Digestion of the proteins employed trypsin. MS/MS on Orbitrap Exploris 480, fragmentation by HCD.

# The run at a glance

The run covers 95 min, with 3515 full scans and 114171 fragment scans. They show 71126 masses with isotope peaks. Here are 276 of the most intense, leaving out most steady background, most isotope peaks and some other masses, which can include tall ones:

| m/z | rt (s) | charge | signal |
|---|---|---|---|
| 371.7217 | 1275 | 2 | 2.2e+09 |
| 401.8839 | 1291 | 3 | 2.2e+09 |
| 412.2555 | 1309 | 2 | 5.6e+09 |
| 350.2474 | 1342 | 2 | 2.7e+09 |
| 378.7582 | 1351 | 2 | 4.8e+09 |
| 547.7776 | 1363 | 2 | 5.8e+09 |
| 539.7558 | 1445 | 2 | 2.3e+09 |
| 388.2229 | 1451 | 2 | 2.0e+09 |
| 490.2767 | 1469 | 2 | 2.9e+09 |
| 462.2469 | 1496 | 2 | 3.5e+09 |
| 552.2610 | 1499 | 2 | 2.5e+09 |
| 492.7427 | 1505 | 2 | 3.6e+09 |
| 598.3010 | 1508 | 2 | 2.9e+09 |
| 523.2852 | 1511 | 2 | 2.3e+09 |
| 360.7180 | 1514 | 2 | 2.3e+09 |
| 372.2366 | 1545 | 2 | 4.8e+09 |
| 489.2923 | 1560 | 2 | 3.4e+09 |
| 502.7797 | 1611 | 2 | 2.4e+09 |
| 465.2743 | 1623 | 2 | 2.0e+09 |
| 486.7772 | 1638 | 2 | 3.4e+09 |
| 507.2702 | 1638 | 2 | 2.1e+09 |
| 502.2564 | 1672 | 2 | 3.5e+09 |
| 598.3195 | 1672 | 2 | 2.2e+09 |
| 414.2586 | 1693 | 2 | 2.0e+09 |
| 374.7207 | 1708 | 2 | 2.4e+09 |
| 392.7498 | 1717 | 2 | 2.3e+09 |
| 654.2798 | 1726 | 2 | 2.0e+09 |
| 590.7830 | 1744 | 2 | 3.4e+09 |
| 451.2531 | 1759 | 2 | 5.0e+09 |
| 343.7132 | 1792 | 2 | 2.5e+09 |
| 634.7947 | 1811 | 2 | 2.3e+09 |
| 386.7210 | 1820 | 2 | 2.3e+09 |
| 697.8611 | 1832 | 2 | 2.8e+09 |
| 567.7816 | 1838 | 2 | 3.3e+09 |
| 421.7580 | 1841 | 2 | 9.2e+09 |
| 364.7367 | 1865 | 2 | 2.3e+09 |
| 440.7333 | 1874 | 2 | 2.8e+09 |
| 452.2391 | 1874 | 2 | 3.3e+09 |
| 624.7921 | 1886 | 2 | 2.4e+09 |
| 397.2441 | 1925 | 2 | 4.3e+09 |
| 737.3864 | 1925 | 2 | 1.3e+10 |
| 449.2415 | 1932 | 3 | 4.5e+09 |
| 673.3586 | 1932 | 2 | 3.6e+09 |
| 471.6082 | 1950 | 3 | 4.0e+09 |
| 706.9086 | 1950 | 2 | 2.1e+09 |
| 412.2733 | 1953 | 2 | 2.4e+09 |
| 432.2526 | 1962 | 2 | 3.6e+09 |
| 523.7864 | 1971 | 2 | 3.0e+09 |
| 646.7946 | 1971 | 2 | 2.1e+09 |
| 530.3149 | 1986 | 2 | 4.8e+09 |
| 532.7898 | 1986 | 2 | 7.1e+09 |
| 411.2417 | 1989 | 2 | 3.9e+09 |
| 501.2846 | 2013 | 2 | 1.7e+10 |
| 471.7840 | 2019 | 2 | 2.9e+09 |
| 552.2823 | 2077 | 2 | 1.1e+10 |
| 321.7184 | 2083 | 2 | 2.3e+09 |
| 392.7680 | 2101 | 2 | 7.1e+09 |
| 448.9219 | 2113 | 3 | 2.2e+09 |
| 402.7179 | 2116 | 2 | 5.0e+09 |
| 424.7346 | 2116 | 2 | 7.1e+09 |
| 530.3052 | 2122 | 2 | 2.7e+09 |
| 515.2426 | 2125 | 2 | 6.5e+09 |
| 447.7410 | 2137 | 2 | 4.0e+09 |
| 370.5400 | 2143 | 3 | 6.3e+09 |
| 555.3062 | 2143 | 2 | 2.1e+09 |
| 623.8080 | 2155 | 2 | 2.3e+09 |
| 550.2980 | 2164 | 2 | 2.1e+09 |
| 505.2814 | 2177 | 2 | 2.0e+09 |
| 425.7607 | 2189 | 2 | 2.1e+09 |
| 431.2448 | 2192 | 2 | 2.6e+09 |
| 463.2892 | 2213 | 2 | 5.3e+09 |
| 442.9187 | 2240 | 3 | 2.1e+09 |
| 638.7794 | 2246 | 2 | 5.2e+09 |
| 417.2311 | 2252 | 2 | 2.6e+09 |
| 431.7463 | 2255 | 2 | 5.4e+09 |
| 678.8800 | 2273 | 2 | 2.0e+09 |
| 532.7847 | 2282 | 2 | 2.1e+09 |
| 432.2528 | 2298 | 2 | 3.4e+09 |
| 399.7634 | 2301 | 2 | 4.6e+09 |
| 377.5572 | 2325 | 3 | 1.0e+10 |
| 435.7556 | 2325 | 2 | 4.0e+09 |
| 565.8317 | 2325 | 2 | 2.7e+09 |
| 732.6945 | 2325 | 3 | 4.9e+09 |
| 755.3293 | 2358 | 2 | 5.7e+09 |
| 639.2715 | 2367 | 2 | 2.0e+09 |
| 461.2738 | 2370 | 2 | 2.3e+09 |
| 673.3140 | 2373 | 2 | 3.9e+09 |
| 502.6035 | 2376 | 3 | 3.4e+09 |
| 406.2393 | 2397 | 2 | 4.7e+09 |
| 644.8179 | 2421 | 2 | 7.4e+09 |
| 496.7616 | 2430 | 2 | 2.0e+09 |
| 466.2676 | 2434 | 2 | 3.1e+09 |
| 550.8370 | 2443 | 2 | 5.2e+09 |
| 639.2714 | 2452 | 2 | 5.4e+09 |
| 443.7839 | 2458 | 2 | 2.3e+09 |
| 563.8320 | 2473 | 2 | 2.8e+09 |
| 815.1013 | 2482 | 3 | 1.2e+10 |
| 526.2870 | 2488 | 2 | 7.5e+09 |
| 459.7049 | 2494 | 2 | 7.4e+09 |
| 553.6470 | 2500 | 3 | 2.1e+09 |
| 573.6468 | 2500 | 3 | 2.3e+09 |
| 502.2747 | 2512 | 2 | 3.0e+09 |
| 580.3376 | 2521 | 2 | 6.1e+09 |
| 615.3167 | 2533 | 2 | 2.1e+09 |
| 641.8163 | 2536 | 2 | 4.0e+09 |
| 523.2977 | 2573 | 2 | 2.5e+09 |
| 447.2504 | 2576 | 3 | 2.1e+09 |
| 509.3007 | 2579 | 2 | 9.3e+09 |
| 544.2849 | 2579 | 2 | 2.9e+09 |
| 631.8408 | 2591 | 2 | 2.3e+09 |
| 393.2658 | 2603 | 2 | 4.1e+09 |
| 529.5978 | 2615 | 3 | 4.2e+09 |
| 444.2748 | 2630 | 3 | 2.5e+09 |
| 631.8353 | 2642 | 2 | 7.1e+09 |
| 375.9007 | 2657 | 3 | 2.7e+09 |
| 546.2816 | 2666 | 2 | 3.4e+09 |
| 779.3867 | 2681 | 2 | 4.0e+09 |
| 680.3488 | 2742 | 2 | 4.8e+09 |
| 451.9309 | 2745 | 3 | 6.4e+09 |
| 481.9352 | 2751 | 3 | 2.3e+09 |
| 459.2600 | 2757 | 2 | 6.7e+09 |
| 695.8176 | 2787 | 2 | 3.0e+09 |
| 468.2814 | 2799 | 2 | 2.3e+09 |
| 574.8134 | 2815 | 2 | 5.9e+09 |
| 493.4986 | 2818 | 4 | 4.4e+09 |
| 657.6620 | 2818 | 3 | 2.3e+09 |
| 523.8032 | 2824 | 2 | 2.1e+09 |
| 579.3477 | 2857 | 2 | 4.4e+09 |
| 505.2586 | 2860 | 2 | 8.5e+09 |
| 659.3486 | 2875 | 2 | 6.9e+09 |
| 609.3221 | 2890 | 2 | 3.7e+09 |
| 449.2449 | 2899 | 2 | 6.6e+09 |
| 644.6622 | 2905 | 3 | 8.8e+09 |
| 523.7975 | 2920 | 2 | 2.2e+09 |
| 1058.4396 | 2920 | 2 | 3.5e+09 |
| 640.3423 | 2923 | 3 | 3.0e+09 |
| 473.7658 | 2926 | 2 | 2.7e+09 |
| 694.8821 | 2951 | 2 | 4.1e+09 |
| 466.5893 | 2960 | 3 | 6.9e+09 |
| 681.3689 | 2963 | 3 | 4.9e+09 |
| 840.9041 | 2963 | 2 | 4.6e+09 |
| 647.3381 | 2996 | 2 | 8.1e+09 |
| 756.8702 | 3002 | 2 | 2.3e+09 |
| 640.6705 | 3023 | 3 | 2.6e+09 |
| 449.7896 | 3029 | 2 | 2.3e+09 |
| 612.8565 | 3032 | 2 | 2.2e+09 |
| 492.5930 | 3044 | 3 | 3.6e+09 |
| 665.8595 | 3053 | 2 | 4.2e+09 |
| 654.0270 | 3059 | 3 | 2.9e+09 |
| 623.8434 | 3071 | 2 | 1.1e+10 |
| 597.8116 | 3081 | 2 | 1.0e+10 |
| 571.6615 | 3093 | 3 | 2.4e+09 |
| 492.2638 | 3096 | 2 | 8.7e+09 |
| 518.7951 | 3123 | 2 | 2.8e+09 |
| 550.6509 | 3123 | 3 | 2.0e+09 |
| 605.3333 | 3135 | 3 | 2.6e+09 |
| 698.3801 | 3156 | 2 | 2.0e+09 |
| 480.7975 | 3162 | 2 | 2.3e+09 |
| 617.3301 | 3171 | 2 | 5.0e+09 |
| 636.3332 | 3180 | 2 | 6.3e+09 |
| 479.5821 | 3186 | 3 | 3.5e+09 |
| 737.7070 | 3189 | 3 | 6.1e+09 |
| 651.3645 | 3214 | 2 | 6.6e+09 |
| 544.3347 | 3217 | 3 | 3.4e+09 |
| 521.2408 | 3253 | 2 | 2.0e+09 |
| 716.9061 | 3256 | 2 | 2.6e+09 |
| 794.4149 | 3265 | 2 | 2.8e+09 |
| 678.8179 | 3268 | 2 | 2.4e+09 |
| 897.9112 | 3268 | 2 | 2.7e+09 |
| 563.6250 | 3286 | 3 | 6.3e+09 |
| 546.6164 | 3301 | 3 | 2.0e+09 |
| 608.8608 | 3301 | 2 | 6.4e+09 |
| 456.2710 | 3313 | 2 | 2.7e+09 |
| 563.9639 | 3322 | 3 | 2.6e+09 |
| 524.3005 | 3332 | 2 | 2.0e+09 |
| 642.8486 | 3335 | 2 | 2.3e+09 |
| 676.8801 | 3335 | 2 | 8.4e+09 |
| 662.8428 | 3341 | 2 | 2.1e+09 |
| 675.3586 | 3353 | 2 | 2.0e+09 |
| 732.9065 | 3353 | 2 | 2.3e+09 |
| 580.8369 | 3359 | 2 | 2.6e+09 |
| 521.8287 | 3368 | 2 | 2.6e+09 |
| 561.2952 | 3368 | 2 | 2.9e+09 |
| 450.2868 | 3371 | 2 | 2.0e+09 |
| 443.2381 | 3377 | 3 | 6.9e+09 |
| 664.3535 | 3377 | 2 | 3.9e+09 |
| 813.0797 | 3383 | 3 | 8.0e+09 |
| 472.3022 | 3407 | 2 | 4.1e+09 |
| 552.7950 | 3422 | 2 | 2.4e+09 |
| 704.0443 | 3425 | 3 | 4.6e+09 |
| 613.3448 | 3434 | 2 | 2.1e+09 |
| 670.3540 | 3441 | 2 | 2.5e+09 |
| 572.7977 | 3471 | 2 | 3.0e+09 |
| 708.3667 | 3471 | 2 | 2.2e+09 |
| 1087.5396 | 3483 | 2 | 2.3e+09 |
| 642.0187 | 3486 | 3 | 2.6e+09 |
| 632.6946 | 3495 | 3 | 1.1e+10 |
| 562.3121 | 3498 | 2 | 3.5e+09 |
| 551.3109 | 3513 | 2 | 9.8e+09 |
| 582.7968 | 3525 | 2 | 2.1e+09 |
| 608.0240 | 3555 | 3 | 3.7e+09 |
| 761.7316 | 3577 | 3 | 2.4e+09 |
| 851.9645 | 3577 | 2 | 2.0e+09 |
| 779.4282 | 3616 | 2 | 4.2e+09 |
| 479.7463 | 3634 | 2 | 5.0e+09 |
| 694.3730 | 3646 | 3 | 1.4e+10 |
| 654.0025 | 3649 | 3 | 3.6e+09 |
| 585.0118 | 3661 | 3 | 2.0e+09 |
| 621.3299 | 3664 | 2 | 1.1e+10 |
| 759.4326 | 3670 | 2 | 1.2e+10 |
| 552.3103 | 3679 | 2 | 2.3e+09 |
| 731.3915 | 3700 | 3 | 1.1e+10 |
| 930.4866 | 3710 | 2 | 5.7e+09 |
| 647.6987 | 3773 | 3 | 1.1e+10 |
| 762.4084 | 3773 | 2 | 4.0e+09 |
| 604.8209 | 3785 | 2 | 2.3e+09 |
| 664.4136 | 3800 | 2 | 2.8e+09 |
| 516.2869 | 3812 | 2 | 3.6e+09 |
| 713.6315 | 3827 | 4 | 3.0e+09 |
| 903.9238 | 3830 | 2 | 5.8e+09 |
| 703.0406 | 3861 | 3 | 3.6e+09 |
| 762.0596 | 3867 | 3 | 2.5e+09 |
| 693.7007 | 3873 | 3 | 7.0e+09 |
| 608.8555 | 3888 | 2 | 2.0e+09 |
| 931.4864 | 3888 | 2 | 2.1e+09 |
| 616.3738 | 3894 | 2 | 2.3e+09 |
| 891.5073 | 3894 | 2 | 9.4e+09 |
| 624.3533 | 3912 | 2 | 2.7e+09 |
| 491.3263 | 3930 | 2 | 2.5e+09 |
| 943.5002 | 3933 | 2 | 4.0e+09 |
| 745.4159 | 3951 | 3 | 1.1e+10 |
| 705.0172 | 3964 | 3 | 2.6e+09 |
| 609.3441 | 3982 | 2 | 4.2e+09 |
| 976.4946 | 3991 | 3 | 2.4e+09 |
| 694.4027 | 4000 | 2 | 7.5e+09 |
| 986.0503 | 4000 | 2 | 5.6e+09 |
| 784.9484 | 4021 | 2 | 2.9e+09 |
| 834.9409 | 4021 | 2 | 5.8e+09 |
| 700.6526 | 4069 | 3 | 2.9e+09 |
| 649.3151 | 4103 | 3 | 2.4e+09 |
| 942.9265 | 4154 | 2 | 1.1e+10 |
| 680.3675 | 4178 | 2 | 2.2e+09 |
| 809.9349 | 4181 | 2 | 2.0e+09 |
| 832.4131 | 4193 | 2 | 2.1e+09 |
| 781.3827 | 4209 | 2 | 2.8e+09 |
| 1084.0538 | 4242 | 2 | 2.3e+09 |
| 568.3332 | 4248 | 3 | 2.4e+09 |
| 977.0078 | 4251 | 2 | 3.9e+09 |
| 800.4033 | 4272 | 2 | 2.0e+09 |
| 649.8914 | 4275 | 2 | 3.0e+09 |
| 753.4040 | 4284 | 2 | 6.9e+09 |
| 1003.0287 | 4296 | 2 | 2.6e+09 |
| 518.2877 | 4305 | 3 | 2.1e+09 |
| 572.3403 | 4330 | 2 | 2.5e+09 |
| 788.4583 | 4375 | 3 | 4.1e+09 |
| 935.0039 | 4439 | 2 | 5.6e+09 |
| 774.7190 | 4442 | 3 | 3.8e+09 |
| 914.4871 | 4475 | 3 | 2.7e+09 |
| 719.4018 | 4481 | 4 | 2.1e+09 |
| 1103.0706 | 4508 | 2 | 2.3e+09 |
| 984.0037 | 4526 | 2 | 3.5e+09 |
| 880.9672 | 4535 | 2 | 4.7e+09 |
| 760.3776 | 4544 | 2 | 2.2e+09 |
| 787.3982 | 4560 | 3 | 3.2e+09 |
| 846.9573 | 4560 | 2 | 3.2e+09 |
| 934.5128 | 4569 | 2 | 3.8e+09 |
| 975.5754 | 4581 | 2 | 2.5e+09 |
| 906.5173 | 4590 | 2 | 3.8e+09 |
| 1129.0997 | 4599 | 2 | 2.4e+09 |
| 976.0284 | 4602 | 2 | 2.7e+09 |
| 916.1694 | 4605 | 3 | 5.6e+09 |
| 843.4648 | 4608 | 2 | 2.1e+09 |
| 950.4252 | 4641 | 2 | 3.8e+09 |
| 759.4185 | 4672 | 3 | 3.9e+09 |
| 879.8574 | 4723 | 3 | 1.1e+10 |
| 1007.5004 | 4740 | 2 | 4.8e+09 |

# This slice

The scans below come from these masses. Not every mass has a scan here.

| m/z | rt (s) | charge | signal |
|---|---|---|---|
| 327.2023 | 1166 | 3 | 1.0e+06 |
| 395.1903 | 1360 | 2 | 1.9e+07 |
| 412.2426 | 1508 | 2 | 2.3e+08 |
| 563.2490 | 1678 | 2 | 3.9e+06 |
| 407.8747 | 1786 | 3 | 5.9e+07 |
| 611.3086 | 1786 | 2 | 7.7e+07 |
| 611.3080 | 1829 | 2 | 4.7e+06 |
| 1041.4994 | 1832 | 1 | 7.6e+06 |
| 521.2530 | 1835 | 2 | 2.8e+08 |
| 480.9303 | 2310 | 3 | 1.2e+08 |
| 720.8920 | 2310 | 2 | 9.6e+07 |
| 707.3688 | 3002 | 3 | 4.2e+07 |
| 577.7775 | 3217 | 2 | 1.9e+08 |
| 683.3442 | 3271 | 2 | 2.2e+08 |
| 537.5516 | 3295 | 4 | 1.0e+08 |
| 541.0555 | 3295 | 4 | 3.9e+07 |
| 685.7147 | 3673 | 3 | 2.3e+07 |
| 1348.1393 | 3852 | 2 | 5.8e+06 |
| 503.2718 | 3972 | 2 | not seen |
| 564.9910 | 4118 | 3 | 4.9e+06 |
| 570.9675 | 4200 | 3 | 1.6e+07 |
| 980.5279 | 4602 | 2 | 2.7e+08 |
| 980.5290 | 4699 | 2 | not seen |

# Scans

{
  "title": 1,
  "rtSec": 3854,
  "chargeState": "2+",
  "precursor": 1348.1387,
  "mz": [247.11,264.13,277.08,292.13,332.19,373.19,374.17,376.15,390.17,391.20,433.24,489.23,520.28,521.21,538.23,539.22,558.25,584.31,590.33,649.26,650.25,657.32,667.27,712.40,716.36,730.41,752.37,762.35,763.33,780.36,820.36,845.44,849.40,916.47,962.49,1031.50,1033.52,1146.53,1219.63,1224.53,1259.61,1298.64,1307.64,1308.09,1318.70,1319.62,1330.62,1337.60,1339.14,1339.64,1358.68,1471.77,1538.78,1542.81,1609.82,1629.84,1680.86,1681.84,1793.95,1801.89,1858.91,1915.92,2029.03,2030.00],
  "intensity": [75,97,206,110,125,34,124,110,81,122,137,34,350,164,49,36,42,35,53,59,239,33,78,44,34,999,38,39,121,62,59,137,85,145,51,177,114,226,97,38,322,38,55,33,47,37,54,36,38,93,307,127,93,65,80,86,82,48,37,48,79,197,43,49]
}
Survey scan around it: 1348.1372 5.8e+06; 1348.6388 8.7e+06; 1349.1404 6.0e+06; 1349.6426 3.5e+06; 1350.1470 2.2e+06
Best match: none found

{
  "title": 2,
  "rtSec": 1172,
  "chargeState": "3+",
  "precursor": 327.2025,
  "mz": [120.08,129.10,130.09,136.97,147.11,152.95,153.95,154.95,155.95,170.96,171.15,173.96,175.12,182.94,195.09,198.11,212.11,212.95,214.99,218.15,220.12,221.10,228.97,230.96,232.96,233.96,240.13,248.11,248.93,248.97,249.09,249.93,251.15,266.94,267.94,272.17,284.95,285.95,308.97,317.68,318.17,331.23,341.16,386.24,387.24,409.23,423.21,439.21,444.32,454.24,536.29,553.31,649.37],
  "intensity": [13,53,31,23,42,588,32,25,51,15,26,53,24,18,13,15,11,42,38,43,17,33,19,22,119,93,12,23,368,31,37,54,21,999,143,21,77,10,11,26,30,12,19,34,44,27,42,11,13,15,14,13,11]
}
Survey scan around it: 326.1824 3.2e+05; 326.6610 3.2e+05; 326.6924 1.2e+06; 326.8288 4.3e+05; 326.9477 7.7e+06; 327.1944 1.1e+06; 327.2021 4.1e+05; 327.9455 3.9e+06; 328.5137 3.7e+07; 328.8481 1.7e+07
Best match: REHIILAK
Posterior probability: 55%
Fragment ions:
147.11  y1
218.15  y2
331.23  y3
444.32  y4
423.21  b3
212.11  b3++
536.29  b4
649.37  b5
129.10  y1-H2O
130.09  y1-NH3

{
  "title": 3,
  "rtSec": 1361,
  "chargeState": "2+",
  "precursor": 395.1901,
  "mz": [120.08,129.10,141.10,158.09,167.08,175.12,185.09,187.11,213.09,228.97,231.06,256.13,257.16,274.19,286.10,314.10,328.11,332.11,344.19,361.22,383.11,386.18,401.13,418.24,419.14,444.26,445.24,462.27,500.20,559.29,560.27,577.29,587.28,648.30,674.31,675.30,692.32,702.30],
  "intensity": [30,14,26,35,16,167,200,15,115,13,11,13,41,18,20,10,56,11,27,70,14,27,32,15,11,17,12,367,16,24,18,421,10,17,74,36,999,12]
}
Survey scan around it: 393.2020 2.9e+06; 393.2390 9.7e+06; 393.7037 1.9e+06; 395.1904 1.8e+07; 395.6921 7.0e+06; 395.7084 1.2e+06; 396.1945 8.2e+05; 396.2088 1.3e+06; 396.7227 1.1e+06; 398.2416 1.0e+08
Best match: PDDTSVR
Posterior probability: 99%
Fragment ions:
175.12  y1
274.19  y2
361.22  y3
462.27  y4
577.29  y5
692.32  y6
213.09  b2
328.11  b3
158.09  y1-NH3
257.16  y2-NH3
344.19  y3-NH3
444.26  y4-H2O
445.24  y4-NH3
559.29  y5-H2O
560.27  y5-NH3
674.31  y6-H2O
185.09  a2
386.18  p-H2O++
187.11  internal-SV
231.06  internal-DD
314.10  internal-DDT-H2O
332.11  internal-DDT
419.14  internal-DDTS

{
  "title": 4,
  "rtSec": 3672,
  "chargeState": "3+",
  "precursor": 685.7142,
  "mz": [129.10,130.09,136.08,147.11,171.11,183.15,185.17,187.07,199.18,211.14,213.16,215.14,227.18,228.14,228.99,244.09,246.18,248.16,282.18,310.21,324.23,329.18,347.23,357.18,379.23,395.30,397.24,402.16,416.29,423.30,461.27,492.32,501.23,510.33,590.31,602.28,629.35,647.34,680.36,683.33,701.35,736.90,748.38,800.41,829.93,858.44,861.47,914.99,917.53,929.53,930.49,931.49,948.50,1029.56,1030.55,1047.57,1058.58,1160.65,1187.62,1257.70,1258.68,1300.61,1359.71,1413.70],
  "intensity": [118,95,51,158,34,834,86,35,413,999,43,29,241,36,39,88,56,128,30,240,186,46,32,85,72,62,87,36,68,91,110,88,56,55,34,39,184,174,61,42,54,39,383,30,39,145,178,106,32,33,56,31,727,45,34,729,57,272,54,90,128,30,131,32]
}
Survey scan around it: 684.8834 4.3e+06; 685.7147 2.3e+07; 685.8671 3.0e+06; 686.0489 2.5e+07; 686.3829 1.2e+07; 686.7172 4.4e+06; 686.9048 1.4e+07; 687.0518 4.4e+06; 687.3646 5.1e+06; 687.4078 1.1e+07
Best match: FSEPLVLREADVGEGLPVK
Posterior probability: 30%
Fragment ions:
147.11  y1
246.18  y2
800.41  b15++
129.10  y1-H2O
130.09  y1-NH3

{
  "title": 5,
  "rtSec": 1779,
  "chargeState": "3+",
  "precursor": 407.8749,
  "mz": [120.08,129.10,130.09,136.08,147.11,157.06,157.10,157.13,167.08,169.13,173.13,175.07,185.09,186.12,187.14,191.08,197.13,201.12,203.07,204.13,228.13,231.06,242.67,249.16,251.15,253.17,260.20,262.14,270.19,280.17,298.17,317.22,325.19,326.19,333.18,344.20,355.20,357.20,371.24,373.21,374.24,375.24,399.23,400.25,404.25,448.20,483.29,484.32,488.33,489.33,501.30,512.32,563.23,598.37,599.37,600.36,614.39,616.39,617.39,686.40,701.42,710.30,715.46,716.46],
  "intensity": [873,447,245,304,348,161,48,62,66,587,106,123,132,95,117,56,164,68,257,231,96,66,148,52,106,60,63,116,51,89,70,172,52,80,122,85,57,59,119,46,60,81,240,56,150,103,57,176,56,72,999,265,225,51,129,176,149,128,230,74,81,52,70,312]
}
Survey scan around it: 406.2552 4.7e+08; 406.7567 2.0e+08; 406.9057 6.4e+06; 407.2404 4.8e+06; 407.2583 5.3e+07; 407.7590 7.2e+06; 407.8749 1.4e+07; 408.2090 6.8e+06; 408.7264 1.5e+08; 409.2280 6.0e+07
Best match: LREIFDDADK
Posterior probability: 99%
Fragment ions:
147.11  y1
262.14  y2
333.18  y3
448.20  y4
563.23  y5
710.30  y6
270.19  b2
399.23  b3
512.32  b4
129.10  y1-H2O
130.09  y1-NH3
253.17  b2-NH3
371.24  a3
484.32  a4
120.08  imm(F)
Likely also present: SDIPSIGK [z=2] - b2 203.07, y2 204.13, y3 317.22, y4 404.25, y5 501.30, y6 614.39

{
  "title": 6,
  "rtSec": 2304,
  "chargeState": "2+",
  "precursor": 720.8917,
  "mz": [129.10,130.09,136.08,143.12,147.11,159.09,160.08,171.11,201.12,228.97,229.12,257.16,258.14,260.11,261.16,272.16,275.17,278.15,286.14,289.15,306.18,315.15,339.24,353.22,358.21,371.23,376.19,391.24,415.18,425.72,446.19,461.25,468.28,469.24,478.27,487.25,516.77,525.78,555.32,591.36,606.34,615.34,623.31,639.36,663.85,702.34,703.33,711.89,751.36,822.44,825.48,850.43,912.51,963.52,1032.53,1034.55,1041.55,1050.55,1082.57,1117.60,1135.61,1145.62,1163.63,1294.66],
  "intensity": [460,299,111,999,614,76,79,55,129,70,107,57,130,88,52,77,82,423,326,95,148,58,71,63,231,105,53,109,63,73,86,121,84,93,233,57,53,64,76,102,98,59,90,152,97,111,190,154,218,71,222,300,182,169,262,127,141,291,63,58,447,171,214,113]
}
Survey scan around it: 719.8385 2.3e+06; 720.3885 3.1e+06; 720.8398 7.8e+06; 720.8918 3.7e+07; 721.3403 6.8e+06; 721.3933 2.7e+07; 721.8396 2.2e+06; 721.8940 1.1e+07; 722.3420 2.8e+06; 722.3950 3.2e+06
Best match: YK[Methyl]TSEQVLSLMK
Posterior probability: 90%
Fragment ions:
147.11  y1
278.15  y2
391.24  y3
478.27  y4
591.36  y5
1034.55  y9
1135.61  y10
639.36  y11++
306.18  b2
623.31  b5
751.36  b6
376.19  b6++
850.43  b7
425.72  b7++
963.52  b8
1050.55  b9
525.78  b9++
1163.63  b10
1294.66  b11
129.10  y1-H2O
130.09  y1-NH3
1117.60  y10-H2O
289.15  b2-NH3
1032.53  b9-H2O
516.77  b9-H2O++
1145.62  b10-H2O
822.44  a7
711.89  p-H2O++
201.12  internal-LS
446.19  internal-TSEQ
136.08  imm(Y)

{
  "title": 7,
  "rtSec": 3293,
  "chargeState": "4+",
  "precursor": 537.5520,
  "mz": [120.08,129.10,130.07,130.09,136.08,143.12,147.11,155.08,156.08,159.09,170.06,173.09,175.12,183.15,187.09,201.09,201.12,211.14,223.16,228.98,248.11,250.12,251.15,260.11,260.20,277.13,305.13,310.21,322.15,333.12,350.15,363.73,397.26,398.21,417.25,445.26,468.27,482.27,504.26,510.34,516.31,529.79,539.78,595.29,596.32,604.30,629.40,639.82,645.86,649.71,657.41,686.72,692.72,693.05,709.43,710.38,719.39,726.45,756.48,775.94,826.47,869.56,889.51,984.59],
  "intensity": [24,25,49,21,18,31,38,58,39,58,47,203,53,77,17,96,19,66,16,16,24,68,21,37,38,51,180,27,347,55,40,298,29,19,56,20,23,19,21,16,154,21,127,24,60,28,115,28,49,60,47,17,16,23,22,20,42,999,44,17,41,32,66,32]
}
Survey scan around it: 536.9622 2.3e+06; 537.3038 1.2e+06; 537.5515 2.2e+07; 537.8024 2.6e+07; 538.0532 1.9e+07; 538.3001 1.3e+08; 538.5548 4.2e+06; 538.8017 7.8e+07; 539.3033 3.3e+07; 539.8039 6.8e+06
Best match: AEAAAK[Methyl]LLEDHDLVFLHIK
Posterior probability: 35%
Lower-ranked matches: AEAAAKLLED[Methyl]HDLVFLHIK [20%]; AEAAAKLLE[Methyl]DHDLVFLHIK [10%]
The peaks do not settle the modification site.
Fragment ions for the leading candidate:
147.11  y1
260.20  y2
397.26  y3
510.34  y4
657.41  y5
756.48  y6
869.56  y7
984.59  y8
649.71  y17+++
692.72  y18+++
201.09  b2
639.82  b12++
129.10  y1-H2O
130.09  y1-NH3
173.09  a2
120.08  imm(F)
693.05  y18+++ M+1

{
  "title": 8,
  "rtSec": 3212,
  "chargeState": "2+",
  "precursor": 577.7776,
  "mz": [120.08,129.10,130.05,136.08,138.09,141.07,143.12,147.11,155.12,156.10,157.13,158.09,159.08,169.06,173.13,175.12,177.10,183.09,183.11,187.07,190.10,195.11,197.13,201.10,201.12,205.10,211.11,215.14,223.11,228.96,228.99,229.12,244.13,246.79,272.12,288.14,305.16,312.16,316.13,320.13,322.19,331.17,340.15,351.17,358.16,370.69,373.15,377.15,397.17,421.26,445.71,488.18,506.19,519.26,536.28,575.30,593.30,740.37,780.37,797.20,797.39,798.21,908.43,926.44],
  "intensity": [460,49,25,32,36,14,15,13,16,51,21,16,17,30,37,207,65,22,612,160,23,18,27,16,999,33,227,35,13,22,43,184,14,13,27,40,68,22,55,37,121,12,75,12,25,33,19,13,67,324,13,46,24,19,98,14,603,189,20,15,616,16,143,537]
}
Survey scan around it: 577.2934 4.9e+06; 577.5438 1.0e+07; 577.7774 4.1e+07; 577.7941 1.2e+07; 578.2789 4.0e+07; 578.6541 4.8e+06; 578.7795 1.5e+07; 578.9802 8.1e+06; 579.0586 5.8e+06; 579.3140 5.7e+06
Best match: EVEGFGDVFR
Posterior probability: 99%
Fragment ions:
175.12  y1
322.19  y2
421.26  y3
536.28  y4
593.30  y5
740.37  y6
370.69  y6++
797.39  y7
926.44  y8
229.12  b2
358.16  b3
158.09  y1-NH3
305.16  y2-NH3
519.26  y4-NH3
575.30  y5-H2O
780.37  y7-NH3
908.43  y8-H2O
211.11  b2-H2O
340.15  b3-H2O
397.17  b4-H2O
201.12  a2
159.08  internal-EG-CO
169.06  internal-EG-H2O
177.10  internal-GF-CO
187.07  internal-EG
205.10  internal-GF
272.12  internal-GDV
320.13  internal-FGD
377.15  internal-GFGD
120.08  imm(F)

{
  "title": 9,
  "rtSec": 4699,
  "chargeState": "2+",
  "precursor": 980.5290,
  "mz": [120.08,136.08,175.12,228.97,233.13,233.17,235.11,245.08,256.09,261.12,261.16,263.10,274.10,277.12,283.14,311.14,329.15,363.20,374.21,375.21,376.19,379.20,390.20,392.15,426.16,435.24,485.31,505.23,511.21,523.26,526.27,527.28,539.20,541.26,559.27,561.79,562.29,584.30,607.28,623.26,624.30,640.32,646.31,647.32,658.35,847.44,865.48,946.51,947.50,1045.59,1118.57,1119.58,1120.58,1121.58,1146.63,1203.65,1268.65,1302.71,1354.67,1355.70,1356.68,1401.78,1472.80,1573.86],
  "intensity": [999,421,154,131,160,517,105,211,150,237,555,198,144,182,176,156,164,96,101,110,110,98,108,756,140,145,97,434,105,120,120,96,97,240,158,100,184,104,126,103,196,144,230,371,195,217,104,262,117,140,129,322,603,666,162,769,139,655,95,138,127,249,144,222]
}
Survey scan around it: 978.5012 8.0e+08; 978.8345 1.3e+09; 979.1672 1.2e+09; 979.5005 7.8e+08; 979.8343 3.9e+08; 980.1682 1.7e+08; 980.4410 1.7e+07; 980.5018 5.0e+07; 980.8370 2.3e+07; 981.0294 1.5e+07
Best match: DGTITAVVGTVVGNLGAPYR
Posterior probability: 99%
Fragment ions:
175.12  y1
435.24  y3
847.44  y8
946.51  y9
1045.59  y10
1146.63  y11
1203.65  y12
1302.71  y13
1401.78  y14
1472.80  y15
1573.86  y16
274.10  b3
559.27  b6
658.35  b7
256.09  b3-H2O
541.26  b6-H2O
640.32  b7-H2O
136.08  imm(Y)

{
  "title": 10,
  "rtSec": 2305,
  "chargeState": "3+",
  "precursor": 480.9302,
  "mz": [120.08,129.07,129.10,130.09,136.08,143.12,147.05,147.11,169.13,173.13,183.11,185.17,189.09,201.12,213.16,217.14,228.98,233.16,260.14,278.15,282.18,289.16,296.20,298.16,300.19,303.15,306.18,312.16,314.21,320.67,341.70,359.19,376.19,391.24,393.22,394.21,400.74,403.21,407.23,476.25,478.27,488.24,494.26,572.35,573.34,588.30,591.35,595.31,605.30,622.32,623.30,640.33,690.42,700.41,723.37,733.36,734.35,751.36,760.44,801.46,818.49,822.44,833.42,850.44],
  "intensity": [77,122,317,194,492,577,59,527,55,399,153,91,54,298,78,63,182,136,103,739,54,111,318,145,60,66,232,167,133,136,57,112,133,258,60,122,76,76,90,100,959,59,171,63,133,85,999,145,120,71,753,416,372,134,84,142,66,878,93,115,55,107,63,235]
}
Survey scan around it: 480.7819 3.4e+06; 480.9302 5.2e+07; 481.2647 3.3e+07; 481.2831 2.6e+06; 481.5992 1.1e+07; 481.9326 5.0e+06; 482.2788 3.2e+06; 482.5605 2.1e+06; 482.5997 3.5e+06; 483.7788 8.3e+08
The same neutral mass as scan 6, at another charge and at about the same time. Recurring here: scan 6's b6, b6++, b7, y1, y2, y3, y4 and y5.
Best match: YK[Methyl]TSEQVLSLMK
Posterior probability: 85%
Fragment ions:
147.11  y1
278.15  y2
391.24  y3
478.27  y4
591.35  y5
690.42  y6
818.49  y7
306.18  b2
407.23  b3
494.26  b4
623.30  b5
312.16  b5++
751.36  b6
376.19  b6++
850.44  b7
129.10  y1-H2O
130.09  y1-NH3
260.14  y2-H2O
573.34  y5-H2O
801.46  y7-NH3
400.74  y7-H2O++
289.16  b2-NH3
476.25  b4-H2O
605.30  b5-H2O
303.15  b5-H2O++
733.36  b6-H2O
595.31  a5
723.37  a6
822.44  a7
173.13  internal-LS-CO
183.11  internal-LS-H2O
185.17  internal-VL-CO
189.09  internal-TS
201.12  internal-LS
213.16  internal-VL
282.18  internal-VLS-H2O
296.20  internal-LSL-H2O
300.19  internal-VLS
314.21  internal-LSL
136.08  imm(Y)

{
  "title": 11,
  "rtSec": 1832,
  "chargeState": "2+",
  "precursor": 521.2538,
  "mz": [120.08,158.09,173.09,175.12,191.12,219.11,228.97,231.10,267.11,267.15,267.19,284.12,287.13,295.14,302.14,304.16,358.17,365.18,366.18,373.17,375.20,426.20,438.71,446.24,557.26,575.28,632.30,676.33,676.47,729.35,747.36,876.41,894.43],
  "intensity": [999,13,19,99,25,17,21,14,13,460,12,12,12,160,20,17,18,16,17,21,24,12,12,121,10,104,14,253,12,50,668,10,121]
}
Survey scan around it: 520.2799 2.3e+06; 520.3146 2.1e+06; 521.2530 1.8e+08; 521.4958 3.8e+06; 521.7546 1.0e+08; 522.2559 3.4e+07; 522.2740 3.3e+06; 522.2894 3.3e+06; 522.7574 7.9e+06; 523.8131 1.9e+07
Best match: FFATEAAER
Posterior probability: 99%
Fragment ions:
175.12  y1
304.16  y2
375.20  y3
446.24  y4
575.28  y5
676.33  y6
747.36  y7
894.43  y8
295.14  b2
366.18  b3
158.09  y1-NH3
287.13  y2-NH3
358.17  y3-NH3
729.35  y7-H2O
365.18  y7-H2O++
876.41  y8-H2O
438.71  y8-H2O++
267.15  a2
173.09  internal-AT
191.12  internal-FA-CO
219.11  internal-FA
231.10  internal-TE
373.17  internal-ATEA
120.08  imm(F)

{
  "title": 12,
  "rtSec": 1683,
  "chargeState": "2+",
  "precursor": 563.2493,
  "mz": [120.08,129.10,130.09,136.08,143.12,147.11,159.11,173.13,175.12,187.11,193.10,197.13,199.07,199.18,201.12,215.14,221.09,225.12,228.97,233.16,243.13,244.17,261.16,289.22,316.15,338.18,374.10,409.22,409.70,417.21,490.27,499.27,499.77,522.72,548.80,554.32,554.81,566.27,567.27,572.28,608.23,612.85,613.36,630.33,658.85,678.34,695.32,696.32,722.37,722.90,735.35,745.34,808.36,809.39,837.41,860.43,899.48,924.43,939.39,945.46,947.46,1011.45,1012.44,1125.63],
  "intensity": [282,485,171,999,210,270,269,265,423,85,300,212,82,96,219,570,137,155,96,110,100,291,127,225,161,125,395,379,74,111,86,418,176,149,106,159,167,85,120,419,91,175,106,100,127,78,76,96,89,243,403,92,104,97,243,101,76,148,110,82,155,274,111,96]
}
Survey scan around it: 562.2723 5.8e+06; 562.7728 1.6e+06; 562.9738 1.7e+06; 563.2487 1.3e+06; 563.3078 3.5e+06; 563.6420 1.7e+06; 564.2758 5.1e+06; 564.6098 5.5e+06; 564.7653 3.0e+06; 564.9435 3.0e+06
Best match: SVMSAC[Carbamidomethyl]DDIK
Posterior probability: 55%
Fragment ions:
147.11  y1
808.36  y7
939.39  y8
187.11  b2
129.10  y1-H2O
130.09  y1-NH3
159.11  a2

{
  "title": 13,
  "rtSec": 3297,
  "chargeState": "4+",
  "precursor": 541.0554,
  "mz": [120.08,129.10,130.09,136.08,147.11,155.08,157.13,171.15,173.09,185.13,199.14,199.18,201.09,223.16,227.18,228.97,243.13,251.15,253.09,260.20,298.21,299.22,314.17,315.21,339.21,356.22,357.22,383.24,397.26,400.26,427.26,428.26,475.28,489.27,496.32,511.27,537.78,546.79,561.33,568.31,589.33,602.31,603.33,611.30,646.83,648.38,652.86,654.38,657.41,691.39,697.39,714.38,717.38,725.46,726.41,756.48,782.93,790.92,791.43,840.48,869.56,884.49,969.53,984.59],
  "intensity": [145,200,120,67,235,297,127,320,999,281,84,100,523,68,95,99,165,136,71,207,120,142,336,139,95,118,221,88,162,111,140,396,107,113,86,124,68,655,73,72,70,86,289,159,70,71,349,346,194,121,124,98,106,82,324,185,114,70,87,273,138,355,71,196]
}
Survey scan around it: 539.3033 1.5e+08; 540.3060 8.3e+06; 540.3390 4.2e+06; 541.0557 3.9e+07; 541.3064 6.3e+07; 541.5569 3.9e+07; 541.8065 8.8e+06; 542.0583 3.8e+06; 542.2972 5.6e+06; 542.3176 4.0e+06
Best match: no reliable match

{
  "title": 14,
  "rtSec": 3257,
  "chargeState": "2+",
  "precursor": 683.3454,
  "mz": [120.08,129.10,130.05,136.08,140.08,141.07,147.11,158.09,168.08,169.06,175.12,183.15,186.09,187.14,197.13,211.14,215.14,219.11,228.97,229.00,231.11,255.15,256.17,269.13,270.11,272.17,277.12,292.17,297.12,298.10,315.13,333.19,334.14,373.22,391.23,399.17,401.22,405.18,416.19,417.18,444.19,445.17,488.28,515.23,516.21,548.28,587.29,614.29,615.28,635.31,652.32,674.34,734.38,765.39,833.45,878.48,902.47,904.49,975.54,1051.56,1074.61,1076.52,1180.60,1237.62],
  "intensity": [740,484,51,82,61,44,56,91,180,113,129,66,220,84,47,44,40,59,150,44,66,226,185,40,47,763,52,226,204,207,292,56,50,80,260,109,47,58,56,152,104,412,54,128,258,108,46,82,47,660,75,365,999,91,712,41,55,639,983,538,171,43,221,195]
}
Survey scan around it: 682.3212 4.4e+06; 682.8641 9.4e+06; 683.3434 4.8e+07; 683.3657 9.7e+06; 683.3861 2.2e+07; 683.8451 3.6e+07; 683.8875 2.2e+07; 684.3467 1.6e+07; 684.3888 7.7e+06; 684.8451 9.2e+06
Best match: QGEFAVVSFEPR
Posterior probability: 99%
Fragment ions:
175.12  y1
272.17  y2
401.22  y3
548.28  y4
635.31  y5
734.38  y6
833.45  y7
904.49  y8
1051.56  y9
1180.60  y10
1237.62  y11
186.09  b2
315.13  b3
255.15  y2-NH3
168.08  b2-H2O
169.06  b2-NH3
297.12  b3-H2O
298.10  b3-NH3
444.19  b4-H2O
445.17  b4-NH3
515.23  b5-H2O
516.21  b5-NH3
614.29  b6-H2O
615.28  b6-NH3
158.09  a2
674.34  p-H2O++
219.11  internal-FA
277.12  internal-EF
334.14  internal-GEF
120.08  imm(F)

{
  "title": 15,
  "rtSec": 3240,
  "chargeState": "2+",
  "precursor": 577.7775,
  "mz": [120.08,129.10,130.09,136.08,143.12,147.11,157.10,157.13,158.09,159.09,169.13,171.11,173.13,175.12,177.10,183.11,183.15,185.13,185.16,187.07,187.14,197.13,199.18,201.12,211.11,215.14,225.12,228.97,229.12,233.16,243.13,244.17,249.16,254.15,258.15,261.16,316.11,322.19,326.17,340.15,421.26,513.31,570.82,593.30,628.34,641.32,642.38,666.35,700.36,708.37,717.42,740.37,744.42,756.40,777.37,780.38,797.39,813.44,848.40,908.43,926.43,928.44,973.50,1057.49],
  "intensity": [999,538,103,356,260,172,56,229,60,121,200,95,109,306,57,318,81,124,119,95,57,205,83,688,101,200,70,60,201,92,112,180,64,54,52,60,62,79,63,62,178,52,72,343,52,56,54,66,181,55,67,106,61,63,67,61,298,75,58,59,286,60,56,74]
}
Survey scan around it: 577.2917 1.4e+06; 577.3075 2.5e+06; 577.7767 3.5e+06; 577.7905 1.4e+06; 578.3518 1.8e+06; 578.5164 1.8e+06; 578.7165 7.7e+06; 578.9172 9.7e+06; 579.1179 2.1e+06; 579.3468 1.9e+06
Same precursor as scan 8 and at about the same time. Recurring here: scan 8's b2, y1, y2, y3, y5, y6, y7 and y8.
Best match: EVEGFGDVFR
Posterior probability: 99%
Fragment ions:
175.12  y1
322.19  y2
421.26  y3
593.30  y5
740.37  y6
797.39  y7
926.43  y8
229.12  b2
158.09  y1-NH3
908.43  y8-H2O
211.11  b2-H2O
340.15  b3-H2O
201.12  a2
120.08  imm(F)

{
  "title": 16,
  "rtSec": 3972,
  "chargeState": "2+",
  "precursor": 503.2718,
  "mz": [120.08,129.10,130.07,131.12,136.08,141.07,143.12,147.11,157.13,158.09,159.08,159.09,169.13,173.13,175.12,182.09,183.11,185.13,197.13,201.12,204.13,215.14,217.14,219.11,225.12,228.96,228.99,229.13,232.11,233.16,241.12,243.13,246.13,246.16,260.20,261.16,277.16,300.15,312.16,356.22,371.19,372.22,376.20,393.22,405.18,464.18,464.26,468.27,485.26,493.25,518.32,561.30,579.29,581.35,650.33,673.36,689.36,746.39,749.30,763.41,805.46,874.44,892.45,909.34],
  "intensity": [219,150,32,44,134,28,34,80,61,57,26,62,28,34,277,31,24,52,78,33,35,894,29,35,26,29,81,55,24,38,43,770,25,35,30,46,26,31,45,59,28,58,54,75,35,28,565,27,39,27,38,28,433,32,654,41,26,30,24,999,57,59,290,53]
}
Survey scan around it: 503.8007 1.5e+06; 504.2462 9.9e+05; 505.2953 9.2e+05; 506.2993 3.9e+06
Best match: LELADAFAR
Posterior probability: 99%
Fragment ions:
175.12  y1
246.16  y2
393.22  y3
464.26  y4
579.29  y5
650.33  y6
763.41  y7
892.45  y8
243.13  b2
356.22  b3
158.09  y1-NH3
229.13  y2-NH3
376.20  y3-NH3
746.39  y7-NH3
874.44  y8-H2O
225.12  b2-H2O
215.14  a2
157.13  internal-LA-CO
185.13  internal-LA
219.11  internal-AF
300.15  internal-LAD
405.18  internal-ADAF
120.08  imm(F)

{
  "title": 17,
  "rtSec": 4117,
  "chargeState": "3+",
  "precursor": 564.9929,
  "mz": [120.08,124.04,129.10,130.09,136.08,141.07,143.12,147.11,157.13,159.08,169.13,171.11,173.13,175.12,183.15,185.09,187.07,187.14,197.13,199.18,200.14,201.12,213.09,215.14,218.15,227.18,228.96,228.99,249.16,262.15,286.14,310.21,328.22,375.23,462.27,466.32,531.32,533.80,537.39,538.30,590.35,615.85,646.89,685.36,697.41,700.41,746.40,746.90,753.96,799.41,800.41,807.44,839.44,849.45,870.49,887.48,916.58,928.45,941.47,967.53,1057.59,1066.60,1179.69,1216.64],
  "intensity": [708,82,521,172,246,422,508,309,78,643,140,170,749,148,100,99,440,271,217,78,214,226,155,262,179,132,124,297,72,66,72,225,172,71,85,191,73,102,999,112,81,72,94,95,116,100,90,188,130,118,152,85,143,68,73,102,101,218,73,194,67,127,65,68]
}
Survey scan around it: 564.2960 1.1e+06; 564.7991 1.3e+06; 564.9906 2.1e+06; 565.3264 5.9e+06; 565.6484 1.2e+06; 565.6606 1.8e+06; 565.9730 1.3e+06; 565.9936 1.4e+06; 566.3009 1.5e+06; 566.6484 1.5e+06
Best match: none found

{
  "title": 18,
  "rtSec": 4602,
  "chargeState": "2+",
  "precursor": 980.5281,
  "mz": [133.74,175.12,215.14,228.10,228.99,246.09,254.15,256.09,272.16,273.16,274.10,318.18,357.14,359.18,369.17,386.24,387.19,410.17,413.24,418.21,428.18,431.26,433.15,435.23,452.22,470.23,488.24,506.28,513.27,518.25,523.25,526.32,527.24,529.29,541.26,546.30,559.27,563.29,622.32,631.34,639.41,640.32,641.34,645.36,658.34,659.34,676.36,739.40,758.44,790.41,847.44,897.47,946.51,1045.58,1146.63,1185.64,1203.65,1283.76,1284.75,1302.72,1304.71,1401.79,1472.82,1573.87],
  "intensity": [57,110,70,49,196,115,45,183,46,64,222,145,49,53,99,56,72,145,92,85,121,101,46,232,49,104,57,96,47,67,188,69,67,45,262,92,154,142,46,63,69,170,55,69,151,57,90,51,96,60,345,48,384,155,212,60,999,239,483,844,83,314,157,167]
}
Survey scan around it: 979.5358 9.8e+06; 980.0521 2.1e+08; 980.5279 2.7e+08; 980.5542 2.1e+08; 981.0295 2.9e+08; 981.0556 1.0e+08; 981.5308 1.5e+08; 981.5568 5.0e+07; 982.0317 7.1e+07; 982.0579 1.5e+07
Same precursor as scan 9, but 2 min earlier. The peaks in common include scan 9's y9, y10, y11, y12, y13, y14, y15 and y16.
Best match: DGTITAVVGTVVGNLGAPYR
Posterior probability: 99%
Fragment ions:
175.12  y1
435.23  y3
506.28  y4
563.29  y5
847.44  y8
946.51  y9
1045.58  y10
1146.63  y11
1203.65  y12
1302.72  y13
1401.79  y14
1472.82  y15
1573.87  y16
274.10  b3
387.19  b4
488.24  b5
559.27  b6
658.34  b7
418.21  y3-NH3
1185.64  y12-H2O
256.09  b3-H2O
470.23  b5-H2O
541.26  b6-H2O
640.32  b7-H2O
739.40  b8-H2O
897.47  b10-H2O
215.14  internal-TI
254.15  internal-GTI-H2O
272.16  internal-GTI
Likely also present: FGIMNIPTTLILVDGQVK [z=2] - b3 318.18, y4 431.26, y6 645.36, y7 758.44, y12 1283.76

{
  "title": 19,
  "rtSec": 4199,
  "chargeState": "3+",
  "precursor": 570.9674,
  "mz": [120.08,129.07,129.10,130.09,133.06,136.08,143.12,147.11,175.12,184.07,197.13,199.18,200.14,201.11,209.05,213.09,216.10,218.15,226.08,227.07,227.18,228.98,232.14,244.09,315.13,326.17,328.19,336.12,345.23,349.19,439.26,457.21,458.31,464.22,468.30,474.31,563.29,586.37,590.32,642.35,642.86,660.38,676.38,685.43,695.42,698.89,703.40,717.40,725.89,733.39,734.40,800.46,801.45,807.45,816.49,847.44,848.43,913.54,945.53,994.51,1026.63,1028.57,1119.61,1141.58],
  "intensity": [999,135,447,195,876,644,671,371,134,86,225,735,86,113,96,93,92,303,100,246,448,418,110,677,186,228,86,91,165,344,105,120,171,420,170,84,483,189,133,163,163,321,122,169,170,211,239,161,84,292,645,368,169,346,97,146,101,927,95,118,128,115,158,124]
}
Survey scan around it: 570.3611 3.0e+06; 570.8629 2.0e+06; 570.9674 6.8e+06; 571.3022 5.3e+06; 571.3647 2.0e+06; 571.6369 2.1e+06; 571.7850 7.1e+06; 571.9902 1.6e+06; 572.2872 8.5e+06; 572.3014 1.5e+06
Best match: DQALK[Methyl]FFNGLVDMAK
Posterior probability: 90%
Fragment ions:
147.11  y1
218.15  y2
349.19  y3
464.22  y4
563.29  y5
676.38  y6
733.39  y7
847.44  y8
994.51  y9
1141.58  y10
642.35  y11++
698.89  y12++
734.40  y13++
244.09  b2
315.13  b3
717.40  b6
129.10  y1-H2O
130.09  y1-NH3
200.14  y2-H2O
725.89  y13-NH3++
226.08  b2-H2O
227.07  b2-NH3
216.10  a2
328.19  internal-LVD
474.31  internal-ALK[Methyl]F
120.08  imm(F)

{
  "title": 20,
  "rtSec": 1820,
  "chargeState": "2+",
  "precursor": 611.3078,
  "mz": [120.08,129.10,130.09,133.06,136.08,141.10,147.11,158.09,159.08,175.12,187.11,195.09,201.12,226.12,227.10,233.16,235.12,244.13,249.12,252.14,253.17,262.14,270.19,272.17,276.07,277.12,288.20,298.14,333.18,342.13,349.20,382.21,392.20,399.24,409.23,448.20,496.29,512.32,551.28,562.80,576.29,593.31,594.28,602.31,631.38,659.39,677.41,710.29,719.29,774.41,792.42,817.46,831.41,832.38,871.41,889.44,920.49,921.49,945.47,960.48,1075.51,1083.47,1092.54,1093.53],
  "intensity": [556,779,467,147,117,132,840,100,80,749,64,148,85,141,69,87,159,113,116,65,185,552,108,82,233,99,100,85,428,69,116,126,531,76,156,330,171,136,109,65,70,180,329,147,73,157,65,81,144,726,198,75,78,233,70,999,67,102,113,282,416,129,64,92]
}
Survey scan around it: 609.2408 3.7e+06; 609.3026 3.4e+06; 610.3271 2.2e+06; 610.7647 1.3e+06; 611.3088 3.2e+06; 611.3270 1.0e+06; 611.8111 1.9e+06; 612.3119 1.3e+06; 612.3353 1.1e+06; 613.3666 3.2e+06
The same neutral mass as scan 5, at another charge. Shared peaks include that scan's b2, b3, b4, y1, y2, y3 and y4.
Best match: LREIFDDADK
Posterior probability: 99%
Fragment ions:
147.11  y1
262.14  y2
333.18  y3
448.20  y4
270.19  b2
399.24  b3
512.32  b4
659.39  b5
774.41  b6
889.44  b7
960.48  b8
1075.51  b9
129.10  y1-H2O
130.09  y1-NH3
244.13  y2-H2O
253.17  b2-NH3
382.21  b3-NH3
602.31  p-H2O++
120.08  imm(F)

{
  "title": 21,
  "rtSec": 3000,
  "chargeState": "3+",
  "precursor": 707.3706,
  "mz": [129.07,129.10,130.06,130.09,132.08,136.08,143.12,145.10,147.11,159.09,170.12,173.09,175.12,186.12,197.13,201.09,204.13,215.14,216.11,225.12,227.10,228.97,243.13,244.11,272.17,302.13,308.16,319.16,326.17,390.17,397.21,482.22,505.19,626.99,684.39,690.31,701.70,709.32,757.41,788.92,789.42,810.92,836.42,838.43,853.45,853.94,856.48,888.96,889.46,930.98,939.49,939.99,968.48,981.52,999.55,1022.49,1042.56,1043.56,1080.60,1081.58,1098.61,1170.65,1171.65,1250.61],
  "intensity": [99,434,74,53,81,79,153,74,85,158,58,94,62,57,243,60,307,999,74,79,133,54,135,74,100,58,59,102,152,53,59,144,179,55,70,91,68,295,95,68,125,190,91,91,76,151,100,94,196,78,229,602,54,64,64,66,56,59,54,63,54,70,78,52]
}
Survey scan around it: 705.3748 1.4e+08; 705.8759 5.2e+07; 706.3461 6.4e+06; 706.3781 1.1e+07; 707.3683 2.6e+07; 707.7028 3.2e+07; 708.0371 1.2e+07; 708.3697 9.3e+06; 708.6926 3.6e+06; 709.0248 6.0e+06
Best match: EITAEALK[Methyl]EVWKPEYDGK
Posterior probability: 80%
Fragment ions:
147.11  y1
204.13  y2
319.16  y3
482.22  y4
836.42  y7
1022.49  y8
1250.61  y10
788.92  y13++
853.45  y14++
888.96  y15++
939.49  y16++
243.13  b2
999.55  b9
1098.61  b10
129.10  y1-H2O
130.09  y1-NH3
186.12  y2-H2O
302.13  y3-NH3
690.31  y6-H2O
225.12  b2-H2O
326.17  b3-H2O
397.21  b4-H2O
981.52  b9-H2O
1080.60  b10-H2O
1081.58  b10-NH3
215.14  a2
701.70  p-NH3+++
145.10  internal-TA-CO
173.09  internal-TA
201.09  internal-AE
227.10  internal-PE
390.17  internal-PEY
505.19  internal-PEYD
136.08  imm(Y)
159.09  imm(W)
789.42  y13++ M+1
853.94  y14++ M+1
889.46  y15++ M+1

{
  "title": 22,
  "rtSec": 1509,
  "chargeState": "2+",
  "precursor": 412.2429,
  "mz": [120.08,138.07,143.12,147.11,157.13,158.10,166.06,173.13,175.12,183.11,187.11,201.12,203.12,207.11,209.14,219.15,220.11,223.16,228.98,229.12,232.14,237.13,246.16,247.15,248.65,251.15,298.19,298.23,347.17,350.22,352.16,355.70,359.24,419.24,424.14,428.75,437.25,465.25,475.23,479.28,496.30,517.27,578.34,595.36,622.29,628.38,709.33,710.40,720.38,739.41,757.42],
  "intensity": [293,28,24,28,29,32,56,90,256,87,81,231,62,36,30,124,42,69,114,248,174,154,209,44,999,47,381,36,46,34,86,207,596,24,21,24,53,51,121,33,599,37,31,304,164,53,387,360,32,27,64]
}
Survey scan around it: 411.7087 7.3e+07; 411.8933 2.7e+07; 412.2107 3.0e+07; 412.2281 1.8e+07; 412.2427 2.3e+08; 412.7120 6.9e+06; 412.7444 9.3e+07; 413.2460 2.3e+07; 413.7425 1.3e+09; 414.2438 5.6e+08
Best match: LDVHIAR
Posterior probability: 99%
Fragment ions:
175.12  y1
246.16  y2
359.24  y3
496.30  y4
248.65  y4++
595.36  y5
298.19  y5++
355.70  y6++
229.12  b2
465.25  b4
479.28  y4-NH3
578.34  y5-NH3
201.12  a2
437.25  a4
209.14  internal-VH-CO
223.16  internal-HI-CO
237.13  internal-VH
251.15  internal-HI
350.22  internal-VHI
352.16  internal-DVH

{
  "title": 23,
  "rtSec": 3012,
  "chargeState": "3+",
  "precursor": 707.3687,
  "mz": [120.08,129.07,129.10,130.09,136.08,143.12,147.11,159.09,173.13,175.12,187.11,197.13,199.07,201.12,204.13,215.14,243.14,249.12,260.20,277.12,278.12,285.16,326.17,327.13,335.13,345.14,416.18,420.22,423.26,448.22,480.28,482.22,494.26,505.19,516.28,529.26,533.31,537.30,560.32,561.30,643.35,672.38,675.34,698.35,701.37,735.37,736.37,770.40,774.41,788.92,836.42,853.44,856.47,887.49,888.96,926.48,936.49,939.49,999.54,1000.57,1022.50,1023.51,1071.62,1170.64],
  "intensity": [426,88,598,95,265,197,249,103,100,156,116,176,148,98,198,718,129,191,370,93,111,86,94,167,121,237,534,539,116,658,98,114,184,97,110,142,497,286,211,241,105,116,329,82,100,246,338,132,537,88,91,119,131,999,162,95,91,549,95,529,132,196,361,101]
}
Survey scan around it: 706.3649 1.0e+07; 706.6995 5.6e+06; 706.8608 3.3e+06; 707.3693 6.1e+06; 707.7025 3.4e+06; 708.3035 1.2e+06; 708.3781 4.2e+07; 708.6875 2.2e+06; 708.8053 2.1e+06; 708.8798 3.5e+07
Best match: EITAEALK[Methyl]EVWKPEYDGK
Posterior probability: 60%
Lower-ranked matches: EITAEALKE[Methyl]VWKPEYDGK [25%]
The peaks do not settle the modification site.
Fragment ions for the leading candidate:
147.11  y1
204.13  y2
482.22  y4
836.42  y7
1022.50  y8
788.92  y13++
853.44  y14++
888.96  y15++
939.49  y16++
243.14  b2
999.54  b9
129.10  y1-H2O
130.09  y1-NH3
187.11  y2-NH3
326.17  b3-H2O
215.14  a2
701.37  p-H2O+++
136.08  imm(Y)
159.09  imm(W)

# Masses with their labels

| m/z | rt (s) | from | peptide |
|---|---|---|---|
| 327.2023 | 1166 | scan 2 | REHIILAK (uncertain) |
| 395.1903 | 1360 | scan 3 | PDDTSVR |
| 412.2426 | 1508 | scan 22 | LDVHIAR |
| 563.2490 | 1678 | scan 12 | SVMSAC[Carbamidomethyl]DDIK (uncertain) |
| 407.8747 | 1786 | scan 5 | LREIFDDADK |
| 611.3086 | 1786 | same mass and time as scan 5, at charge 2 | LREIFDDADK |
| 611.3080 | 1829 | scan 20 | LREIFDDADK |
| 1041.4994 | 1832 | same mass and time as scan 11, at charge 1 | FFATEAAER |
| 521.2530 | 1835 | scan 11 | FFATEAAER |
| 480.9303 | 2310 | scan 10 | YK[Methyl]TSEQVLSLMK |
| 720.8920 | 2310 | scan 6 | YK[Methyl]TSEQVLSLMK |
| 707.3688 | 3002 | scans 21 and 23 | EITAEALK[Methyl]EVWKPEYDGK (uncertain) |
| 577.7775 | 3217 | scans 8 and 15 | EVEGFGDVFR |
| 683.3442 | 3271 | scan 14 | QGEFAVVSFEPR |
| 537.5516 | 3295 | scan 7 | AEAAAK[Methyl]LLEDHDLVFLHIK (only a guess) |
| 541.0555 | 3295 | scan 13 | unassigned |
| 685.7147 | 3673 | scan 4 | FSEPLVLREADVGEGLPVK (only a guess) |
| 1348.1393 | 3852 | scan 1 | unassigned |
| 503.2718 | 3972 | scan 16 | LELADAFAR |
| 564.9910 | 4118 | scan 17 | unassigned |
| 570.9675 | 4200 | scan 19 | DQALK[Methyl]FFNGLVDMAK |
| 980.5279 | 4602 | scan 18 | DGTITAVVGTVVGNLGAPYR |
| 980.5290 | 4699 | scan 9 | DGTITAVVGTVVGNLGAPYR |